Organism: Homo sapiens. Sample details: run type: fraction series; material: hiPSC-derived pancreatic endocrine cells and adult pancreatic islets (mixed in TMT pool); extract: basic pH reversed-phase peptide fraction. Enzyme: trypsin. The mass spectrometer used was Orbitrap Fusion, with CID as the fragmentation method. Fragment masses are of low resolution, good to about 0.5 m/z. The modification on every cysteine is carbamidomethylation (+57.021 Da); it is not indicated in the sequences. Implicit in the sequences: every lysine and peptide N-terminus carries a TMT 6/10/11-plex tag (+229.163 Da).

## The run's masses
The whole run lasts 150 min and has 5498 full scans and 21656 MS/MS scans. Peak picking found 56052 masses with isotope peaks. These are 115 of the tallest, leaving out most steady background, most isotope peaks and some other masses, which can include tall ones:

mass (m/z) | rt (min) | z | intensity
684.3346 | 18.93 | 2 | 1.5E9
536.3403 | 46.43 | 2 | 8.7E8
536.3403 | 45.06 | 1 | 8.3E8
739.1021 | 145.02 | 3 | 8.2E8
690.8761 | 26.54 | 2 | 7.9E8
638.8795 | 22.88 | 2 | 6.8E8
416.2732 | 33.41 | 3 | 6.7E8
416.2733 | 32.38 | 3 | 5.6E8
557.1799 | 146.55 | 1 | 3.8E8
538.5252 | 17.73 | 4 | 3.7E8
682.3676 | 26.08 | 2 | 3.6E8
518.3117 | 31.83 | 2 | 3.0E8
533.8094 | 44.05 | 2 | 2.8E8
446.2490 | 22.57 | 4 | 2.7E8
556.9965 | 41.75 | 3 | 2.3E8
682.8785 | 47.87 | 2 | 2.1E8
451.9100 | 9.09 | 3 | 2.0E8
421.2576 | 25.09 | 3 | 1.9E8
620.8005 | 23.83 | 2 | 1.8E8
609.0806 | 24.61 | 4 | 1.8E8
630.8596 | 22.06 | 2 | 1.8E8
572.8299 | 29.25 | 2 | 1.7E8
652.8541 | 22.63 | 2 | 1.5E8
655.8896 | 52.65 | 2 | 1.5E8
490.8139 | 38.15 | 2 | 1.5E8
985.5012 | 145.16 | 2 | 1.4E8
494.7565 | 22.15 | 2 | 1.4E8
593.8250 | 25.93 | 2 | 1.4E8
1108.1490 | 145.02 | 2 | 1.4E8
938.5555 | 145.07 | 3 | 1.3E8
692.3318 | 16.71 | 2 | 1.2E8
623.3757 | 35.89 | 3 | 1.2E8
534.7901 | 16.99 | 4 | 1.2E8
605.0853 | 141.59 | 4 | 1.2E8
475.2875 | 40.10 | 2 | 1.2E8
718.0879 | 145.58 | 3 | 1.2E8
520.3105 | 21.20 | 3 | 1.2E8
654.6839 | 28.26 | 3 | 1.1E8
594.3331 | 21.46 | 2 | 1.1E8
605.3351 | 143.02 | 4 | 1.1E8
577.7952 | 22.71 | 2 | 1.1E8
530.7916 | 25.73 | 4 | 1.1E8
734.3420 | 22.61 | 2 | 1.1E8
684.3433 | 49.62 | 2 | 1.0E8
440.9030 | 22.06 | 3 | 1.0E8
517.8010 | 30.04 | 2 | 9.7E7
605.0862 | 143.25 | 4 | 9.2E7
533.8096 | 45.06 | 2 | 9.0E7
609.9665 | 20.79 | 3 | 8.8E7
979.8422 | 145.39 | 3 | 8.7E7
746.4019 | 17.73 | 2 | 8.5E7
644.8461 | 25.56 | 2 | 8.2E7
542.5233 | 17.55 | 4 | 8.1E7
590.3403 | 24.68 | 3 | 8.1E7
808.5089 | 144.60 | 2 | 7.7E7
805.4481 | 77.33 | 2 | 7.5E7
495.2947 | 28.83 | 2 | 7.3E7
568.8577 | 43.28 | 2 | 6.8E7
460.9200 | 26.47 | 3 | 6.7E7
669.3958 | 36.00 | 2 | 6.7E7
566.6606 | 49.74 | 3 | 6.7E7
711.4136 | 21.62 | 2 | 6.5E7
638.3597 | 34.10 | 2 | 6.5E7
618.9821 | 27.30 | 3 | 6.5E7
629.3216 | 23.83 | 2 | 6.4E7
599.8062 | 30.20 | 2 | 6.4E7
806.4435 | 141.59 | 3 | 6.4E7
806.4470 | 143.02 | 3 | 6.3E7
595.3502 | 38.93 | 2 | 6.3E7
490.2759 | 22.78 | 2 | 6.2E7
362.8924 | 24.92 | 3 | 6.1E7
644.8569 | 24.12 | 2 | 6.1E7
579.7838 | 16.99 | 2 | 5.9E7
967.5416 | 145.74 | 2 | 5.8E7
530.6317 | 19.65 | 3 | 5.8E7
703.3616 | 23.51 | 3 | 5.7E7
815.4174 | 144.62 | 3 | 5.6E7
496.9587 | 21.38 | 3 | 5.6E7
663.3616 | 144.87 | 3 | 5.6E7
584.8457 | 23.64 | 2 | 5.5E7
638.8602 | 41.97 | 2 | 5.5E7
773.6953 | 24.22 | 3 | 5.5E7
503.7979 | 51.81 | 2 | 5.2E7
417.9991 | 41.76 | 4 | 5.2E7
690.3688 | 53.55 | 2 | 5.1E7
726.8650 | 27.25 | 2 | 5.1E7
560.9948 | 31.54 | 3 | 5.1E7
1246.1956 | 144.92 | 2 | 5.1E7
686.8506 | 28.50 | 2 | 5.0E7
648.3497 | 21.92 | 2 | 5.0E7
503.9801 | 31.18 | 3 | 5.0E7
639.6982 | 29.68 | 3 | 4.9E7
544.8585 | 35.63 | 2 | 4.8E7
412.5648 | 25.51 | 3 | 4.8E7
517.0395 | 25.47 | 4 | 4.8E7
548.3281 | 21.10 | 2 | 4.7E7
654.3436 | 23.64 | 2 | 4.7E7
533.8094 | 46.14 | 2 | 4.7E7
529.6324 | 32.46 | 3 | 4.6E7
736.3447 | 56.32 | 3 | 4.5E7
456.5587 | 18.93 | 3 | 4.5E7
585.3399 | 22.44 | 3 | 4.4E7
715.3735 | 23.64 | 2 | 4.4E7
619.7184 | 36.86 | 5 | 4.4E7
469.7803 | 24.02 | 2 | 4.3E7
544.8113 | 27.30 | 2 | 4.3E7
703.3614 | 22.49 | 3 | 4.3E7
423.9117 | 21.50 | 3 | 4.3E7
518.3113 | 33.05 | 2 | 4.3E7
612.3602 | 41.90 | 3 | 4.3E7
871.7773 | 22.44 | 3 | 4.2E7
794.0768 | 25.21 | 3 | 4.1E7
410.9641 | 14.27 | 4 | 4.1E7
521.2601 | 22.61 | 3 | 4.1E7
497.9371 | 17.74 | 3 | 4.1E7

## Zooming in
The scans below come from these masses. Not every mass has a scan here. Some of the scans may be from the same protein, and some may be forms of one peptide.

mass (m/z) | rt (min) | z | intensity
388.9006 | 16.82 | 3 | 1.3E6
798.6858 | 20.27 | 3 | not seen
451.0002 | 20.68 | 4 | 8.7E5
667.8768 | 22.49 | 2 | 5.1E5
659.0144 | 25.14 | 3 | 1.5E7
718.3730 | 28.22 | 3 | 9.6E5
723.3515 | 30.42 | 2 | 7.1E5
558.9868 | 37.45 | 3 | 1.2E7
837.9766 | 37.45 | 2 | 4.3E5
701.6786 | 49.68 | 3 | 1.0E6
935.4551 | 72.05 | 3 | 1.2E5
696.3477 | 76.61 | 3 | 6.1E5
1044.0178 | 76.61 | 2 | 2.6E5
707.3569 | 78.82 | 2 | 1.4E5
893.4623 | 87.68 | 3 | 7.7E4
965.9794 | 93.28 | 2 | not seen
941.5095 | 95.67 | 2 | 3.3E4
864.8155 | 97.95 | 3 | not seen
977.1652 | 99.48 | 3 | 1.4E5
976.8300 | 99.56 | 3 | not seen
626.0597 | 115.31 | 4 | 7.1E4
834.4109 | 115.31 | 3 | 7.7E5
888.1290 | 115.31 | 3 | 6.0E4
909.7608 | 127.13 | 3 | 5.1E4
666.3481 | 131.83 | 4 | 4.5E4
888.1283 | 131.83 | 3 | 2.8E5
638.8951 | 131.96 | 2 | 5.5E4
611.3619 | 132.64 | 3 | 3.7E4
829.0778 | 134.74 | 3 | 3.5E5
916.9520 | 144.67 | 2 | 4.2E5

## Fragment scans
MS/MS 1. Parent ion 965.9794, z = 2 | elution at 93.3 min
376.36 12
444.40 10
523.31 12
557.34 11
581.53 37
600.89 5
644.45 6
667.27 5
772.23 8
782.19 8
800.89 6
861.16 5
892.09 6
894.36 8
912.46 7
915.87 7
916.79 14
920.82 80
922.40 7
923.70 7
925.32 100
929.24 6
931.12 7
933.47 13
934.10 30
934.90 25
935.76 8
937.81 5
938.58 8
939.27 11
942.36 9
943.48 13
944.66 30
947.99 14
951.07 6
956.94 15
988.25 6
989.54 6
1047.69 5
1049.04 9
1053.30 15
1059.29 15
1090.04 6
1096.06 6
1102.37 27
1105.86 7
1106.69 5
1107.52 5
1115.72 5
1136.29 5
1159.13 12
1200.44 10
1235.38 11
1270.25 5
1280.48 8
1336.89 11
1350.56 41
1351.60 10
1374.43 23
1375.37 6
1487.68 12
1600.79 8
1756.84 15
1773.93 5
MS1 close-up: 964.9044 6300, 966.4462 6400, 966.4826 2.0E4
Ion assignments: y7-NH3 925.32, b10 1350.56, y4 581.53, y8 1102.37, y11 1374.43, b13 1756.84, parent-H2O 2+ 956.94, y9 1159.13, y12 1487.68, b3 557.34, b9 1235.38, b2 444.40, b10 iso1 1351.60, y7 942.36, b5 772.23, y13 1600.79, b7 989.54, y11 iso1 1375.37, y13 2+ 800.89
Proposed sequence: TLLSQGCFVDYQDR
Est. probability: 0.99
Also possible: n/a
From: Death-associated protein kinase 1 (DAPK1, P53355)

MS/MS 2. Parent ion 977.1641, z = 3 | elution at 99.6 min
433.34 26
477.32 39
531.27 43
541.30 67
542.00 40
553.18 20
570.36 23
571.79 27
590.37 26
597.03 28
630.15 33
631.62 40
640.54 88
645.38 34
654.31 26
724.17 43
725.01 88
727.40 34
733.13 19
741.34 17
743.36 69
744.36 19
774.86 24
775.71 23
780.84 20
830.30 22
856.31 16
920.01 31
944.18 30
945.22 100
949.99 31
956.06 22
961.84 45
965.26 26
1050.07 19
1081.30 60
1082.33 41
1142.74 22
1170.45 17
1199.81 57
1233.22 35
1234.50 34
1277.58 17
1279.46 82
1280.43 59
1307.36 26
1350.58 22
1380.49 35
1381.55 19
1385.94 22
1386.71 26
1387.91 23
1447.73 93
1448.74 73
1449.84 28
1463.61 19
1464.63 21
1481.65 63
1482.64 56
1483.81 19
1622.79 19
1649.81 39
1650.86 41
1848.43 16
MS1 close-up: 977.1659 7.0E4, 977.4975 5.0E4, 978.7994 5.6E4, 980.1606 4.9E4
Ion assignments: y11 1447.73, y9 2+ 640.54, y9 1279.46, y11 iso1 1448.74, b5 743.36, y7 2+ 541.30, b11 1481.65, y7 1081.30, y9 iso1 1280.43, y19 2+ 1199.81, b11 iso1 1482.64, y11 2+ 724.17, b3 531.27, y7 iso1 1082.33, b13 iso1 1650.86, y2 477.32, b13 1649.81, b10 1380.49, y4 727.40, b4 630.15, b7 944.18, y3 590.37, y12 2+ 774.86, b6 830.30, y10 1350.58, b11-NH3 1464.63, b12-H2O 2+ 780.84, y16 2+ 1050.07, b5 iso1 744.36, b10 iso1 1381.55, b11-H2O 1463.61, b11 2+ 741.34, b19 2+ 1170.45, y5 856.31
Proposed sequence: EGDVLSNCEFTPAPTPQEHLTK with an M+1 precursor
Est. probability: 0.65
Also possible: EGDVLSN[Deamidated]CEFTPAPTPQEHLTK, 0.20
From: Tetratricopeptide repeat protein 27 (TTC27, Q6P3X3)

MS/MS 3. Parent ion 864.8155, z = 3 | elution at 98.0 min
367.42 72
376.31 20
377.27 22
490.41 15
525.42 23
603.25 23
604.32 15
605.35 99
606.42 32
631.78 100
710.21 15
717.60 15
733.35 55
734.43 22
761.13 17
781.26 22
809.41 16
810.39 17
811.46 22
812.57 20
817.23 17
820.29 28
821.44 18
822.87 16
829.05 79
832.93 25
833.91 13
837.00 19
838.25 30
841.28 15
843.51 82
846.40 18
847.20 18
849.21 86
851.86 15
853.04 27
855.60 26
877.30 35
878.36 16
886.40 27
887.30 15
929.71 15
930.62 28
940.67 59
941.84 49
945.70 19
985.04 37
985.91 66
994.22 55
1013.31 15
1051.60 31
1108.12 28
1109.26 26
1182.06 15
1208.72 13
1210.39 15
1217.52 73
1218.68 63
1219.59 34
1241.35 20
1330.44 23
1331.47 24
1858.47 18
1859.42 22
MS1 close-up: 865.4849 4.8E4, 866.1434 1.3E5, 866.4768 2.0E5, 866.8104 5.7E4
Ion assignments: b3 605.35, y2 2+ or b4 2+ 367.42, y15 2+ 994.22, y2 or b4 733.35, y15-H2O 2+ 985.04, b6 877.30, b3 iso1 606.42, y16 2+ 1051.60, b5 820.29, y17 2+ 1108.12, y13 2+ 886.40, b11 iso1 1331.47, b11 1330.44, b1 377.27, y1 376.31, b5 iso1 821.44, y10 2+ 761.13, y11 2+ 809.41, b6 iso1 878.36, b2 490.41, b16 2+ or y14 2+ 929.71, y9 2+ 717.60
Proposed sequence: FLDQSGPPSGDVNSLDKK with an M+1 precursor
Est. probability: 0.98
Also possible: n/a
From: A-kinase anchor protein 13 (AKAP13, Q12802)

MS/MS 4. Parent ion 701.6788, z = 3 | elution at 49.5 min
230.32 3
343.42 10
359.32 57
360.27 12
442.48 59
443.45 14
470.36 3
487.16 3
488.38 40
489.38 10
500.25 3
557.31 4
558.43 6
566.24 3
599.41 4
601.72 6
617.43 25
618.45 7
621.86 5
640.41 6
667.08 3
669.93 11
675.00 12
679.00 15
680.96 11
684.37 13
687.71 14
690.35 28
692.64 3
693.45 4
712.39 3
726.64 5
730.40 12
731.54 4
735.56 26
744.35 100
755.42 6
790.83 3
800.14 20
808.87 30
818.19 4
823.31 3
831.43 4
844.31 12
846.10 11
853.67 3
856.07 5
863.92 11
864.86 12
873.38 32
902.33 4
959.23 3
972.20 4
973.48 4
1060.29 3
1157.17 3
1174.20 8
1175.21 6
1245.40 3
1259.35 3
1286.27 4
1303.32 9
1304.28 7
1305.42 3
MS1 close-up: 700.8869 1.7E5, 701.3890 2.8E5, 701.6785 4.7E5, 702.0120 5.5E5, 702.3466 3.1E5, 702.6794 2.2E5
Ion assignments: b11 2+ 744.35, b2 442.48, y3 359.32, y4 488.38, b13 2+ 873.38, b12 2+ 808.87, y5 617.43, b10 2+ 687.71, b2 iso1 443.45, y3 iso1 360.27, y6 730.40, y11 2+ 675.00, b1 343.42, y4 iso1 489.38, y5 iso1 618.45, b4 640.41, y14 2+ 831.43, y6 iso1 731.54, y5-H2O 599.41, y4-H2O 470.36, y6-H2O 712.39
Proposed sequence: IVPTDM[Oxidation]NDQNLEEPSR
Est. probability: 0.99
Also possible: n/a
From: Alpha-1,2-mannosyltransferase ALG9 (ALG9, Q9H6U8)

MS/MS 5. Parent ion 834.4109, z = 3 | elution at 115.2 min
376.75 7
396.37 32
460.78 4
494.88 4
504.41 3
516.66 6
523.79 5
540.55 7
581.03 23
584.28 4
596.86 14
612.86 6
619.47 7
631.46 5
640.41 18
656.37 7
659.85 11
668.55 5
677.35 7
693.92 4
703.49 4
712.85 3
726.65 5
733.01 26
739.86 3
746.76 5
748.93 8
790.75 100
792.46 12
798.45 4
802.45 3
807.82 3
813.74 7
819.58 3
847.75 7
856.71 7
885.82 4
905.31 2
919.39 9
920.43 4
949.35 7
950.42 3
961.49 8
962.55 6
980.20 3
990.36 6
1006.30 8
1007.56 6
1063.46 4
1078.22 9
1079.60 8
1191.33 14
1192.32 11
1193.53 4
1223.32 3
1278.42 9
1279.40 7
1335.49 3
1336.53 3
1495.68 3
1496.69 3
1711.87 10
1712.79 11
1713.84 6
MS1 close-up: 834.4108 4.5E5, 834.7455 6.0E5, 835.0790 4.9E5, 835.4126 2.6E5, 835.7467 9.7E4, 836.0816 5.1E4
Ion assignments: y5 790.75, b8 1191.33, b8 iso1 1192.32, b13 1711.87, b9 1278.42, y6 919.39, b7 1078.22, y7 1006.30, b15 2+ 961.49, b6 949.35, b9 iso1 1279.40, y6 iso1 920.43, b6 iso1 950.42, b10 1335.49, b10 iso1 1336.53, y9 1223.32, b11 1495.68, b11 iso1 1496.69
Proposed sequence: M[Oxidation]ELLGCELSGCSEPLGM[Oxidation]K
Est. probability: 0.99
Also possible: n/a
From: EGF-like repeat and discoidin I-like domain-containing protein 3 (EDIL3, O43854)

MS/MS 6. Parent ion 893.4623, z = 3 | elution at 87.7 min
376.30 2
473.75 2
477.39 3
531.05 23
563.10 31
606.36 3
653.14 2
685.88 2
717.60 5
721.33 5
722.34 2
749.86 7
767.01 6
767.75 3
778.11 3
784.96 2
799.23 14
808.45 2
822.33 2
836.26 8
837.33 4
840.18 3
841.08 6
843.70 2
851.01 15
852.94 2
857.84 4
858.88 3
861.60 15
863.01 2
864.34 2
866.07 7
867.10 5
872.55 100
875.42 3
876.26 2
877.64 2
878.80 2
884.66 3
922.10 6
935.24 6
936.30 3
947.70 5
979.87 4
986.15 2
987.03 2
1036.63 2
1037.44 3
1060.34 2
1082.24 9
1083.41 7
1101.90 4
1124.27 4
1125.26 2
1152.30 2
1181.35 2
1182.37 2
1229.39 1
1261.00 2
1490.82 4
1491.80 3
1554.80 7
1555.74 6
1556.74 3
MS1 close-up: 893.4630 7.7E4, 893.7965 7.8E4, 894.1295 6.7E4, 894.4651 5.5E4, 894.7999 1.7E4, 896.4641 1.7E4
Ion assignments: b10 2+ 872.55, b5 2+ 563.10, b9 2+ 799.23, y7 1082.24, y5 836.26, y7 iso1 1083.41, b11 2+ 922.10, y6 935.24, y4 721.33, b5 1124.27, y5 iso1 837.33, y3 606.36, y6 iso1 936.30, b5 iso1 1125.26, y4 iso1 722.34
Proposed sequence: KFM[Oxidation]QDPM[Oxidation]EVFVDDETK
Est. probability: 0.99
Also possible: n/a
From: ATP-dependent RNA helicase DDX39A (DDX39A, O00148)

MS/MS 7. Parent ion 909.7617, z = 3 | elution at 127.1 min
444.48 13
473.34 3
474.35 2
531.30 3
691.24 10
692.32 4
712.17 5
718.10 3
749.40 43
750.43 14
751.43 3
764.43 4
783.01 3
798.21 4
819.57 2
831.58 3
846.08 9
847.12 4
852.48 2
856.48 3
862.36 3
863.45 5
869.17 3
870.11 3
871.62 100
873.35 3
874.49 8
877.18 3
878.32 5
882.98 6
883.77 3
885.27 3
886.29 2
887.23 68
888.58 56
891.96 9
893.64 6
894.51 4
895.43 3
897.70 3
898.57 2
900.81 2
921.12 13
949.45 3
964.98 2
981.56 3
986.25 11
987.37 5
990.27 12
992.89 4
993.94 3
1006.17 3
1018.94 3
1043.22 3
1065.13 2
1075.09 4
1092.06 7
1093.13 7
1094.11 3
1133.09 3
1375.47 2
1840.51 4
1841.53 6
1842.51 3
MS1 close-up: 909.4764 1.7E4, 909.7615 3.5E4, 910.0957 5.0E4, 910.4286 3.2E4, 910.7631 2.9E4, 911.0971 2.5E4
Ion assignments: b13 2+ 871.62, y8 887.23, b5 749.40, b5 iso1 750.43, y8 2+ 444.48, b14 2+ 921.12, y17 2+ 990.27, y9 986.25, y6 691.24, b6 846.08, y9 iso1 987.37, b14 1840.51, y6 iso1 692.32, b6 iso1 847.12, y19 2+ 1075.09, b16 2+ 1018.94, b7 1006.17, y8-H2O 869.17
Proposed sequence: TFTGLPCNCADQFVPVCGQNGR
Est. probability: 0.90
Also possible: n/a
From: Reversion-inducing cysteine-rich protein with Kazal motifs (RECK, O95980)

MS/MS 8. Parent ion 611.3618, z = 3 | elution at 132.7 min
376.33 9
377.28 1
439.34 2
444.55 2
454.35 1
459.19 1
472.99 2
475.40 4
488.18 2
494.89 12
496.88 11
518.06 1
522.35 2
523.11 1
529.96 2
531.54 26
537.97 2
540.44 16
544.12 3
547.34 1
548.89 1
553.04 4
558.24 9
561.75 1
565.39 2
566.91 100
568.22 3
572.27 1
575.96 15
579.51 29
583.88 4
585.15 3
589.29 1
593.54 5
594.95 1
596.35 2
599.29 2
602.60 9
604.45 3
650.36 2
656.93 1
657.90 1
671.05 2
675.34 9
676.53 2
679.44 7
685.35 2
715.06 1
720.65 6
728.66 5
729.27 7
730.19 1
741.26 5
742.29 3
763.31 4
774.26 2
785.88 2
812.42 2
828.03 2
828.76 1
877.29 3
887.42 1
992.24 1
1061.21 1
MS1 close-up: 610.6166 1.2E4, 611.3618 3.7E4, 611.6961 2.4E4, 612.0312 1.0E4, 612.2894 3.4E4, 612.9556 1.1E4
Ion assignments: b9 2+ 579.51, y4 675.34, y1 376.33, b11 2+ 679.44, y2 475.40, y4 iso1 676.53, y1 iso1 377.28
Proposed sequence: NM[Oxidation]LGLLGNVAEVK
Est. probability: 0.90
Also possible: n/a
From: Protein zer-1 homolog (ZER1, Q7Z7L7)

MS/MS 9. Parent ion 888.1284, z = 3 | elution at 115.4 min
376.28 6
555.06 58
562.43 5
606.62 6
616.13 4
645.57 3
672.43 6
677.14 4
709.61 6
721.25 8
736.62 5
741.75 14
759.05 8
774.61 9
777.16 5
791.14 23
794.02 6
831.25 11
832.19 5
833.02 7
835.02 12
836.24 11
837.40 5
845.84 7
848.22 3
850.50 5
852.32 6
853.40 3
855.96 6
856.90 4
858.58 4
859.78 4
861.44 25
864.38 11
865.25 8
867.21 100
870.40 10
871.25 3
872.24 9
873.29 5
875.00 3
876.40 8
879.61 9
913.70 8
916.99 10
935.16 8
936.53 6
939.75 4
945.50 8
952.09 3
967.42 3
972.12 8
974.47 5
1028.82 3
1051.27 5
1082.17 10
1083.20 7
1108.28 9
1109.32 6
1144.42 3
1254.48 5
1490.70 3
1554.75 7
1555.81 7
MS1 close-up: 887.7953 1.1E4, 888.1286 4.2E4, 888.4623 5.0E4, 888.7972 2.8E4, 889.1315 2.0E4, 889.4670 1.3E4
Against scan 6, the neutral mass is about 16.00 Da lighter. Shared peaks include that scan's y4, y6 and y7. Shifted by that mass, divided by the ion's charge: that scan's b5 to 1108.28, b5 2+ to 555.06, b9 2+ to 791.14, b10 2+ to 864.38, b11 2+ to 913.70.
Ion assignments: b5 2+ 555.06, b9 2+ 791.14, b8 2+ 741.75, y12 2+ 835.02, b10 2+ 864.38, y7 1082.17, b5 1108.28, b11 2+ 913.70, y6 935.16, y4 721.25, y7 iso1 1083.20, b5 iso1 1109.32, b13 2+ 1028.82, b3-NH3 848.22
Proposed sequence: KFMQDPM[Oxidation]EVFVDDETK
Est. probability: 0.98
Also possible: n/a
From: ATP-dependent RNA helicase DDX39A (DDX39A, O00148)

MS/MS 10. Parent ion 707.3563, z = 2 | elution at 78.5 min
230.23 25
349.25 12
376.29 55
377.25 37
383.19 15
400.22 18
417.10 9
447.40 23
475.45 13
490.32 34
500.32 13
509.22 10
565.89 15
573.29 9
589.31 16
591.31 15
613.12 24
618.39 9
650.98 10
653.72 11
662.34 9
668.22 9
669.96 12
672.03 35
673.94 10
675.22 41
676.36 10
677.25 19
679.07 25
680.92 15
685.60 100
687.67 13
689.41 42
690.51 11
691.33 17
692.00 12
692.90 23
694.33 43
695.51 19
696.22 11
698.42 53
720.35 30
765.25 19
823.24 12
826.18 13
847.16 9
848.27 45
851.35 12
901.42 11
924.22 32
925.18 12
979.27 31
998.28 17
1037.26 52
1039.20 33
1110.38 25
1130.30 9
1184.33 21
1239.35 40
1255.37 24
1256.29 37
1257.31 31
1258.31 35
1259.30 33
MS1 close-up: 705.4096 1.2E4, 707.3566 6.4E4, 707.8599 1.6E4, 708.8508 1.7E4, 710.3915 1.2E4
Ion assignments: parent-H2O 2+ 698.42, y8 1037.26, b5 848.27, y5 694.33, b8 1239.35, b2 490.32, y7 924.22, b6 979.27, b4 720.35, b7 1110.38, y5 iso1 695.51, y4 565.89, b3 591.31, a1 349.25, y6 823.24, y7 iso1 925.18, b3-H2O 573.29, y3-H2O 417.10
Proposed sequence: FLTEQMMER
Est. probability: 0.99
Also possible: n/a
From: Cohesin subunit SA-1 (STAG1, Q8WVM7)

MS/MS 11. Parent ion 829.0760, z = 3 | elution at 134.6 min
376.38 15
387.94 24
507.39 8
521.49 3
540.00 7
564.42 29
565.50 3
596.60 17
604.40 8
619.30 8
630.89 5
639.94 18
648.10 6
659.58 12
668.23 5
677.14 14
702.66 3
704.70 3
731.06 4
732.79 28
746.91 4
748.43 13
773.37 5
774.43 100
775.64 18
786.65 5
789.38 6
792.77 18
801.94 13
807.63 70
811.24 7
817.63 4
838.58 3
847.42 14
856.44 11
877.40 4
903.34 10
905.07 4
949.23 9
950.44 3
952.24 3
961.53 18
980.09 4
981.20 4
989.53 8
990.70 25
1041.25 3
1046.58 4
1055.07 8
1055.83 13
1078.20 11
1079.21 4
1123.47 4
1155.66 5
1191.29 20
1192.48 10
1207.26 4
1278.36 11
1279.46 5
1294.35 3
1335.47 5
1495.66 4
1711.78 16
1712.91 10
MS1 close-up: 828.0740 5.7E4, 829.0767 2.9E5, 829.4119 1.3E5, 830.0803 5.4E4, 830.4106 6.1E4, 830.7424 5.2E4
Against scan 5, this peptide measures about 16.00 Da lighter. Recurring here: that scan's b6, b9, b10, b11, b13 and b15 2+. Moved by the same mass: that scan's y5 to 774.43, y6 to 903.34.
Ion assignments: y5 774.43, y3 564.42, y16 2+ or y7 990.70, y5 2+ 387.94, b9 2+ 639.94, b15 2+ 961.53, b13 1711.78, y1 376.38, b13-H2O 2+ 847.42, y4 677.14, b17 2+ 1055.83, b11 2+ 748.43, b9 1278.36, b13 2+ 856.44, y6 903.34, b13 iso1 1712.91, b6 949.23, b3 619.30, y17 2+ 1055.07, y9 2+ 604.40, y2 507.39, b5 789.38, y10 2+ 648.10, b10 2+ 668.23, b10 1335.47, b9-H2O 2+ 630.89, b9 iso1 1279.46, b14 2+ 905.07, b11 1495.66, y14 2+ 877.40, y3 iso1 565.50
Proposed sequence: M[Oxidation]ELLGCELSGCSEPLGMK
Est. probability: 0.99
Also possible: n/a
From: EGF-like repeat and discoidin I-like domain-containing protein 3 (EDIL3, O43854)

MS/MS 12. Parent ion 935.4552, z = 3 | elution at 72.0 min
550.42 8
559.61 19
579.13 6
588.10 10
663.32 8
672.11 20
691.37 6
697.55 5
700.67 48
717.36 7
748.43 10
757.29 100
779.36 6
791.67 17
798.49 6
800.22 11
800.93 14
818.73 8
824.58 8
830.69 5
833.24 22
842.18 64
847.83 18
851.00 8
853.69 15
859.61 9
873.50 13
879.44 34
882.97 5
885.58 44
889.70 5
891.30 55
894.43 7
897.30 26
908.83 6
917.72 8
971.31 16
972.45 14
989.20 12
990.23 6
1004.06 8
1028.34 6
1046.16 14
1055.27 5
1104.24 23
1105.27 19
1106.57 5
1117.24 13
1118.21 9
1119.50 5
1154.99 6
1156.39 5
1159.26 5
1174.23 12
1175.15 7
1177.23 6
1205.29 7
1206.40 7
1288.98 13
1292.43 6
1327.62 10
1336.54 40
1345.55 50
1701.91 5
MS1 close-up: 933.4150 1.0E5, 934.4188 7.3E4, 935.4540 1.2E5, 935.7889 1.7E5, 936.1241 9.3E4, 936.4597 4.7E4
Ion assignments: b16 2+ 757.29, b28 2+ 1345.55, b15 2+ 700.67, b28-H2O 2+ or b28-NH3 2+ 1336.54, y11 1104.24, a8 833.24, b14 2+ 672.11, y11 iso1 1105.27, b10 1046.16, b27 2+ 1288.98, b11 1117.24, y10-H2O 989.20, b12 1174.23, b17 2+ 800.22, a5 or b12 2+ 588.10, b11 iso1 1118.21, b18 2+ 851.00, y12 1205.29, b12 iso1 1175.15, b6 717.36, y12 iso1 1206.40, y13 1292.43, b12-H2O 1156.39
Proposed sequence: GGNTGTSGGQAGPAGLSTPSTSTSNNSLP
Est. probability: 0.90
Also possible: n/a
From: AT-rich interactive domain-containing protein 3A (ARID3A, Q99856)

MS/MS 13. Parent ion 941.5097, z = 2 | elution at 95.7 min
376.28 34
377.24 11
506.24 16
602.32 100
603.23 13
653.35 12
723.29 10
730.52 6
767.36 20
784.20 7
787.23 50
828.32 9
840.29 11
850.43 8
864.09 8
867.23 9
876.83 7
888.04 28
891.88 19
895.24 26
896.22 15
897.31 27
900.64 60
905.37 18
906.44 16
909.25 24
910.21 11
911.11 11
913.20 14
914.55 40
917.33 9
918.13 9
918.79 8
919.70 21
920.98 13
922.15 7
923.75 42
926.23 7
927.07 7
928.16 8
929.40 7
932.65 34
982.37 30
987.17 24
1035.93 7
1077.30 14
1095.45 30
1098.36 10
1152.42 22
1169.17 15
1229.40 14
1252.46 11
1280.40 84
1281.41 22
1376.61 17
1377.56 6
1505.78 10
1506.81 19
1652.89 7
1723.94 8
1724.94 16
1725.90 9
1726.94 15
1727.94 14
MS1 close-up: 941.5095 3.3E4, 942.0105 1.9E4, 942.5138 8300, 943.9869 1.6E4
Ion assignments: y3 602.32, b9 1280.40, y6 900.64, y5 787.23, y1 376.28, parent-H2O 2+ 932.65, b6 982.37, b7 1095.45, b5 895.24, b8 1152.42, b9 iso1 1281.41, b4 767.36, b11 1506.81, y10 1376.61, b2 506.24, b5 iso1 896.22, b7-H2O 1077.30, y9 1229.40, y3 iso1 603.23, b3 653.35, y11 1505.78, a5 867.23, y4 730.52
Proposed sequence: FEFNQSLGQPEK
Est. probability: 0.99
Also possible: n/a
From: Ubiquitin carboxyl-terminal hydrolase 28 (USP28, Q96RU2)

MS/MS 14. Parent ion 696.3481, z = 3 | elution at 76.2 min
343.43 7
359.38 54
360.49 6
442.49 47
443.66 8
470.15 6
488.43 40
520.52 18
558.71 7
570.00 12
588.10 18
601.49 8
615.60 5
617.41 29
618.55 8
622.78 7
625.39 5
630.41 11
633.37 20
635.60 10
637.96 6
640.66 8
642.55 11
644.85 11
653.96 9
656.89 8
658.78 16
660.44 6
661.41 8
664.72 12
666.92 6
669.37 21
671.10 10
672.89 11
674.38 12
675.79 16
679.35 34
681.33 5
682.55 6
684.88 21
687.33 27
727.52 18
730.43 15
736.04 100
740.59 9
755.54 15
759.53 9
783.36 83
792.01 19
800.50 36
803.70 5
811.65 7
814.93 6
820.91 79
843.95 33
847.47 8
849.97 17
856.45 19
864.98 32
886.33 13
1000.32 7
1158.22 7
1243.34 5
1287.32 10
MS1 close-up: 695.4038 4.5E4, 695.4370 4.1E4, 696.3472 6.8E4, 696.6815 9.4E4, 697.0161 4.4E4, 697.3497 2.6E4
Compared with scan 4, the neutral mass is about 15.99 Da lighter. The peaks in common include that scan's b1, b2, b4, y3, y4, y5 and y6. Shifted by that mass, divided by the ion's charge: that scan's b10 2+ to 679.35, b11 2+ to 736.04, b12 2+ to 800.50, b13 2+ to 864.98, y11 2+ to 666.92.
Ion assignments: b11 2+ 736.04, y3 359.38, b2 442.49, y4 488.43, b12 2+ 800.50, b10 2+ 679.35, b13 2+ 864.98, y5 617.41, b5 755.54, y6 730.43, y10 2+ 601.49, y5 iso1 618.55, b2 iso1 443.66, b4 640.66, b8 2+ 558.71, b1 343.43, y3 iso1 360.49, y11 2+ 666.92
Proposed sequence: IVPTDMNDQNLEEPSR
Est. probability: 0.99
Also possible: n/a
From: Alpha-1,2-mannosyltransferase ALG9 (ALG9, Q9H6U8)

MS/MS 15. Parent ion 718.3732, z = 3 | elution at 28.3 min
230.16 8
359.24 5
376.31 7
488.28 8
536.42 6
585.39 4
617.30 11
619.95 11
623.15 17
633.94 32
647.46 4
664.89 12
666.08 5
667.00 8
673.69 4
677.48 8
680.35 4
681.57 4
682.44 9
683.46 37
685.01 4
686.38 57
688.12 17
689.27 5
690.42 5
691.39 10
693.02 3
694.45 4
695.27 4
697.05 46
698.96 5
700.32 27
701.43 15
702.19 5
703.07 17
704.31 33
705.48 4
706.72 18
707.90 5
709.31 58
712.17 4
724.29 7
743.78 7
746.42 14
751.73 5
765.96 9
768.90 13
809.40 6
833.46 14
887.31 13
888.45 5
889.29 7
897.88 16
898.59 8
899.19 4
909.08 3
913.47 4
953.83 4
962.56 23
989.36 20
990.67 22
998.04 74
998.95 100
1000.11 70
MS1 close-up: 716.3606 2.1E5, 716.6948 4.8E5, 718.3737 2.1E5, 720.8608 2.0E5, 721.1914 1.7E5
Ion assignments: y7 2+ 704.31, b6 2+ 633.94, b7-NH3 2+ or b7-H2O 2+ 706.72, y3 623.15, y10 2+ 897.88, y9 2+ 833.46, b4 746.42, y5 887.31, y8 2+ 768.90, b3 617.30, b8 2+ 765.96, b2 488.28, y1 376.31, y4 724.29, b9 2+ 809.40, y5 iso1 888.45
Proposed sequence: EEEEYKYTSCK
Est. probability: 0.99
Also possible: n/a
From: Formin-binding protein 1 (FNBP1, Q96RU3)

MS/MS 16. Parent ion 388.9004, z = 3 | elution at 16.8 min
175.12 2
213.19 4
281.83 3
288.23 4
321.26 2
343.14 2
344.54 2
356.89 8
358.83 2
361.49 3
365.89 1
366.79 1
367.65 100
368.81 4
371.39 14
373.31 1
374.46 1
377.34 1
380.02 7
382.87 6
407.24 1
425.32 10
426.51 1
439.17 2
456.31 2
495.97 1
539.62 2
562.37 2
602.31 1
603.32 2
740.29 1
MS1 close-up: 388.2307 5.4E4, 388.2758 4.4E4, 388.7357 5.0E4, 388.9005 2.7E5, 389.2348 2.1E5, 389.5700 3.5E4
Ion assignments: y3 425.32, parent-H2O 3+ 382.87, y3 2+ 213.19, y2 288.23, y4 2+ 281.83, b5 2+ 439.17, y1 175.12, b2 456.31, b3 603.32, y3 iso1 426.51
Proposed sequence: LLM[Oxidation]HHIR
Est. probability: 0.99
Also possible: n/a
From: Dynamin-1-like protein (DNM1L, O00429)

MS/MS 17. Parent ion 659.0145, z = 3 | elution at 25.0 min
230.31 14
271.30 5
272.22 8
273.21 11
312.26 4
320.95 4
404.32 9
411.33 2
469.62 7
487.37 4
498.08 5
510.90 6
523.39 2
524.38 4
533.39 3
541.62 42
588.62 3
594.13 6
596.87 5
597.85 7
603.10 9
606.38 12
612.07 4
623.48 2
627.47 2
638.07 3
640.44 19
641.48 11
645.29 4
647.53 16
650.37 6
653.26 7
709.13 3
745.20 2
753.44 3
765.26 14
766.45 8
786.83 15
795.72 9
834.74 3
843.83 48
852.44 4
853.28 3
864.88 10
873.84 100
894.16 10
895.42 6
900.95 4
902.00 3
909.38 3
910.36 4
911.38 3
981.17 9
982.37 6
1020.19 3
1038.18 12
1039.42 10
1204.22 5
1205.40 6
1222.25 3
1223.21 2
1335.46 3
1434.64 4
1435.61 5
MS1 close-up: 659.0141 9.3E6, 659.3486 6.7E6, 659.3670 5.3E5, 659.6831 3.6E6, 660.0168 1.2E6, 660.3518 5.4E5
Ion assignments: nothing assigned
Proposed sequence: no reliable match

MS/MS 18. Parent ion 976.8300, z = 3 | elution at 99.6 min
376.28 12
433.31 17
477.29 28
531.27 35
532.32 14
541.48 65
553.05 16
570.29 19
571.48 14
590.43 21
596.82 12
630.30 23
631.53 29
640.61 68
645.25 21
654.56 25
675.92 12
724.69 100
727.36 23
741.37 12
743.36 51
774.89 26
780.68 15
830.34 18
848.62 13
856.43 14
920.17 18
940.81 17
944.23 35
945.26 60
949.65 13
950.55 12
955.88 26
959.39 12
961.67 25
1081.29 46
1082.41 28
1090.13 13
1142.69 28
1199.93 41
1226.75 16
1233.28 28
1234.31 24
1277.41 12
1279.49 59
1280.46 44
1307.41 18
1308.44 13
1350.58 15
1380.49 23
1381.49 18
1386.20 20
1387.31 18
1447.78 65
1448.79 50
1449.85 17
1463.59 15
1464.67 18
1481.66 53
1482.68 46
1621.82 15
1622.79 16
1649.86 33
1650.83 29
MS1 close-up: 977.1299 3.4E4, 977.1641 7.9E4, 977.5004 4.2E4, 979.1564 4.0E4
Ion assignments: y11 2+ 724.69, y9 2+ 640.61, y11 1447.78, y7 2+ 541.48, y9 1279.49, b11 1481.66, b5 743.36, y11 iso1 1448.79, b11 iso1 1482.68, y7 1081.29, y9 iso1 1280.46, y19 2+ 1199.93, b7 944.23, b3 531.27, b13 1649.86, b13 iso1 1650.83, y7 iso1 1082.41, y2 477.29, y12 2+ 774.89, b10 1380.49, b4 630.30, y4 727.36, y3 590.43, b10 iso1 1381.49, b6 830.34, b20 2+ 1226.75, y10 1350.58, b11-H2O 1463.59, y5 856.43, b3 iso1 532.32, y13 2+ 848.62, b11 2+ 741.37, y1 376.28, b21 2+ 1277.41, y10 2+ 675.92
Proposed sequence: EGDVLSNCEFTPAPTPQEHLTK
Est. probability: 0.99
Also possible: n/a
From: Tetratricopeptide repeat protein 27 (TTC27, Q6P3X3)

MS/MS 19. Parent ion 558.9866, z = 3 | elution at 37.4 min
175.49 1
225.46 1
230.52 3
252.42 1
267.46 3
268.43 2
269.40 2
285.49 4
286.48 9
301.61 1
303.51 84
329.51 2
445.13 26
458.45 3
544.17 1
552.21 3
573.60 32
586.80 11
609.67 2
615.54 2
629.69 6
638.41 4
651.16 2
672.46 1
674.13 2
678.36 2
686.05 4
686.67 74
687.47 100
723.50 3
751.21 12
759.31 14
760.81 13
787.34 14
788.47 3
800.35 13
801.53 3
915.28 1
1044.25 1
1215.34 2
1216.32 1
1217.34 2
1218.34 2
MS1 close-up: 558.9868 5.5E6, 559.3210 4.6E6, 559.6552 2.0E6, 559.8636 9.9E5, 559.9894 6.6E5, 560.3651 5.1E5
Ion assignments: y2 303.51, b8 2+ 686.67, y5 2+ 445.13, b5 787.34, b9 2+ 751.21, y2-NH3 286.48, b7 2+ 629.69, y2-H2O 285.49, b2 458.45, y7 2+ 552.21, b5 iso1 788.47, y9 2+ 674.13, y8 2+ 609.67
Proposed sequence: VEDVDKLDQR
Est. probability: 0.99
Also possible: n/a
From: Glycogen phosphorylase, muscle form (PYGM, P11217)

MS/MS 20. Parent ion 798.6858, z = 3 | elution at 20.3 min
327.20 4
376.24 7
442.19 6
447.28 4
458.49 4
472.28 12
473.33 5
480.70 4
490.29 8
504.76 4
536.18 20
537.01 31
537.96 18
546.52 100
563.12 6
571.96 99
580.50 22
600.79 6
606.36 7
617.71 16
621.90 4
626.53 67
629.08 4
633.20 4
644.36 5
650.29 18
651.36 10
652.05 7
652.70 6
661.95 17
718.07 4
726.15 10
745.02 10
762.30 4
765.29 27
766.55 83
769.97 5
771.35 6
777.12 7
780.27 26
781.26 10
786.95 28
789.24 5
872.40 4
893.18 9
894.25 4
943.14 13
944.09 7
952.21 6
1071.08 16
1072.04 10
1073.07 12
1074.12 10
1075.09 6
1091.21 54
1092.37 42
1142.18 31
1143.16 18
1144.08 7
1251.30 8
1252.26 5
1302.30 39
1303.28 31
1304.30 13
Ion assignments: nothing assigned
Proposed sequence: no confident match

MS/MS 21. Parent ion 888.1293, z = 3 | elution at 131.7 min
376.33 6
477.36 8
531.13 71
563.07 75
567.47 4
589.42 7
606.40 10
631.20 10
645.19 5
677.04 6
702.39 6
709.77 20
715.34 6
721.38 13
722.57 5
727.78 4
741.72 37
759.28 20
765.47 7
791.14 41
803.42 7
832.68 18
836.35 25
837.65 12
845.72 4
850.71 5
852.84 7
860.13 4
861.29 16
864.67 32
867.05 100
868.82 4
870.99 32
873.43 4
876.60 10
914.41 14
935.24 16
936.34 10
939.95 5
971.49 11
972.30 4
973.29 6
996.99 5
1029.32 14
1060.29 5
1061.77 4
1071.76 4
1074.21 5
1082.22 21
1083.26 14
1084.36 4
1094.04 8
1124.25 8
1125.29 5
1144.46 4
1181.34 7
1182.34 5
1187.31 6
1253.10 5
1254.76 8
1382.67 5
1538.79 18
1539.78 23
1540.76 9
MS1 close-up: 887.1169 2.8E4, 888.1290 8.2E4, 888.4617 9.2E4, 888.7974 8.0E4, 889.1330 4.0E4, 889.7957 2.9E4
Same precursor as scan 9, but 16 min later. A modification may sit on another residue here, which would move the fragments between the two sites. Shared peaks include scan 9's b8 2+, b9 2+, b10 2+, y4 and y6.
Ion assignments: b5 2+ 563.07, b9 2+ 791.14, b8 2+ 741.72, b10 2+ 864.67, y5 836.35, y11 1538.79, y6 935.24, b13 2+ 1029.32, b11 2+ 914.41, y4 721.38, b12 2+ 971.49, y3 606.40, y6 iso1 936.34, y2 477.36, y1 376.33, b7 2+ 677.04, y4 iso1 722.57
Proposed sequence: KFM[Oxidation]QDPMEVFVDDETK
Est. probability: 0.98
Also possible: n/a
From: ATP-dependent RNA helicase DDX39A (DDX39A, O00148)

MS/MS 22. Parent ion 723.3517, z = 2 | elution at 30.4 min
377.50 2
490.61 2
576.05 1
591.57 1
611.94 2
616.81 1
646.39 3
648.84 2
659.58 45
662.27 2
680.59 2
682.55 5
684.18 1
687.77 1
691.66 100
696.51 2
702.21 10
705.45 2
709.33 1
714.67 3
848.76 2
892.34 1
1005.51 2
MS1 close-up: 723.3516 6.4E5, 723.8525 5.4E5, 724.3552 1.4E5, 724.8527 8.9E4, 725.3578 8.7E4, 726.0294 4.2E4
Ion assignments: parent-H2O 2+ 714.67, b5 848.76
Proposed sequence: FLTEQM[Oxidation]M[Oxidation]ER
Est. probability: 0.90
Also possible: n/a
From: Cohesin subunit SA-1 (STAG1, Q8WVM7)

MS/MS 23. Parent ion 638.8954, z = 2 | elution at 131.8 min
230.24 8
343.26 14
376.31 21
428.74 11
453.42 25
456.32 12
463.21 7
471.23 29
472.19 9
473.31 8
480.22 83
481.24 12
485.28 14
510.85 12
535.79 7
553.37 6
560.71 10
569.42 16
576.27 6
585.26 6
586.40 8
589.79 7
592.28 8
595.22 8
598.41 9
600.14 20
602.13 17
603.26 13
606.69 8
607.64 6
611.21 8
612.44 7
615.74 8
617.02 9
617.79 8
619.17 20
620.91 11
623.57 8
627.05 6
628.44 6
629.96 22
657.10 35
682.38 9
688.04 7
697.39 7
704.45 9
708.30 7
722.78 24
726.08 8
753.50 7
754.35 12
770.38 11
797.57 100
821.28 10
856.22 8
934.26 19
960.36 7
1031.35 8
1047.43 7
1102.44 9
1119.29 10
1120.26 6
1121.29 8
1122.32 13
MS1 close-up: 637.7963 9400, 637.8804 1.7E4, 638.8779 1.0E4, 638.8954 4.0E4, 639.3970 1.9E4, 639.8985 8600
Ion assignments: b5 797.57, y4 480.22, parent-H2O 2+ 629.96, b3 569.42, b1 343.26, b2 456.32, y4 iso1 481.24, b4 682.38, y5 595.22, y4-NH3 463.21, y6 708.30
Proposed sequence: LLLIDYAAR
Est. probability: 0.99
Also possible: n/a
From: Plexin-A3 (PLXNA3, P51805)

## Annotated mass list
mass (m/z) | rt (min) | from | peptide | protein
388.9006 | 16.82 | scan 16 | LLM[Oxidation]HHIR | DNM1L
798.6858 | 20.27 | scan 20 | unassigned | -
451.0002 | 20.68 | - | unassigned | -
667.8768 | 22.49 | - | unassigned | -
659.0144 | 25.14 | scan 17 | unassigned | -
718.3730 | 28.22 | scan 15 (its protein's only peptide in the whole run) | EEEEYKYTSCK | FNBP1 (rests on one peptide)
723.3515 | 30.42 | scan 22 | FLTEQM[Oxidation]M[Oxidation]ER | STAG1
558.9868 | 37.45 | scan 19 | VEDVDKLDQR | PYGM
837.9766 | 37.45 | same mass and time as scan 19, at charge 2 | VEDVDKLDQR | PYGM
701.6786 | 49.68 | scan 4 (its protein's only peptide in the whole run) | IVPTDM[Oxidation]NDQNLEEPSR | ALG9 (rests on one peptide)
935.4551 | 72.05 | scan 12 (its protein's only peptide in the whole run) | GGNTGTSGGQAGPAGLSTPSTSTSNNSLP | ARID3A (rests on one peptide)
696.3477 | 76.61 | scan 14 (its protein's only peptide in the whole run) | IVPTDMNDQNLEEPSR | ALG9 (rests on one peptide)
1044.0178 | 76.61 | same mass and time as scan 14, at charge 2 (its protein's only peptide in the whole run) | IVPTDMNDQNLEEPSR | ALG9 (rests on one peptide)
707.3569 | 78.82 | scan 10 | FLTEQMMER | STAG1
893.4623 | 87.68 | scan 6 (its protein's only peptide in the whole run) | KFM[Oxidation]QDPM[Oxidation]EVFVDDETK | DDX39A (rests on one peptide)
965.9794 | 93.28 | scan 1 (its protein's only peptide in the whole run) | TLLSQGCFVDYQDR | DAPK1 (rests on one peptide)
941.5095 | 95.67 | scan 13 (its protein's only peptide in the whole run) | FEFNQSLGQPEK | USP28 (rests on one peptide)
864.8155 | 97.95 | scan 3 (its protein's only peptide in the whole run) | FLDQSGPPSGDVNSLDKK with an M+1 precursor | AKAP13 (rests on one peptide)
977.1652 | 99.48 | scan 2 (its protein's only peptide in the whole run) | EGDVLSNCEFTPAPTPQEHLTK with an M+1 precursor (uncertain) | TTC27 (rests on one peptide)
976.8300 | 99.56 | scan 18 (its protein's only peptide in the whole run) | EGDVLSNCEFTPAPTPQEHLTK | TTC27 (rests on one peptide)
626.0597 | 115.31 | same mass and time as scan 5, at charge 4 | M[Oxidation]ELLGCELSGCSEPLGM[Oxidation]K | EDIL3
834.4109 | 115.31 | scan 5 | M[Oxidation]ELLGCELSGCSEPLGM[Oxidation]K | EDIL3
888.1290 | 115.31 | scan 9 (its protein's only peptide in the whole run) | KFMQDPM[Oxidation]EVFVDDETK | DDX39A (rests on one peptide)
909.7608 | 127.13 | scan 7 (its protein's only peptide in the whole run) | TFTGLPCNCADQFVPVCGQNGR | RECK (rests on one peptide)
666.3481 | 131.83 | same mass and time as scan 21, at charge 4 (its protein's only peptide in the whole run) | KFM[Oxidation]QDPMEVFVDDETK | DDX39A (rests on one peptide)
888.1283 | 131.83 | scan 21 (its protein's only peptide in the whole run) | KFM[Oxidation]QDPMEVFVDDETK | DDX39A (rests on one peptide)
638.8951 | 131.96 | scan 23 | LLLIDYAAR | PLXNA3
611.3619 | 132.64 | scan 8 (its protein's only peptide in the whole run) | NM[Oxidation]LGLLGNVAEVK | ZER1 (rests on one peptide)
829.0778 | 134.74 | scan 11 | M[Oxidation]ELLGCELSGCSEPLGMK | EDIL3
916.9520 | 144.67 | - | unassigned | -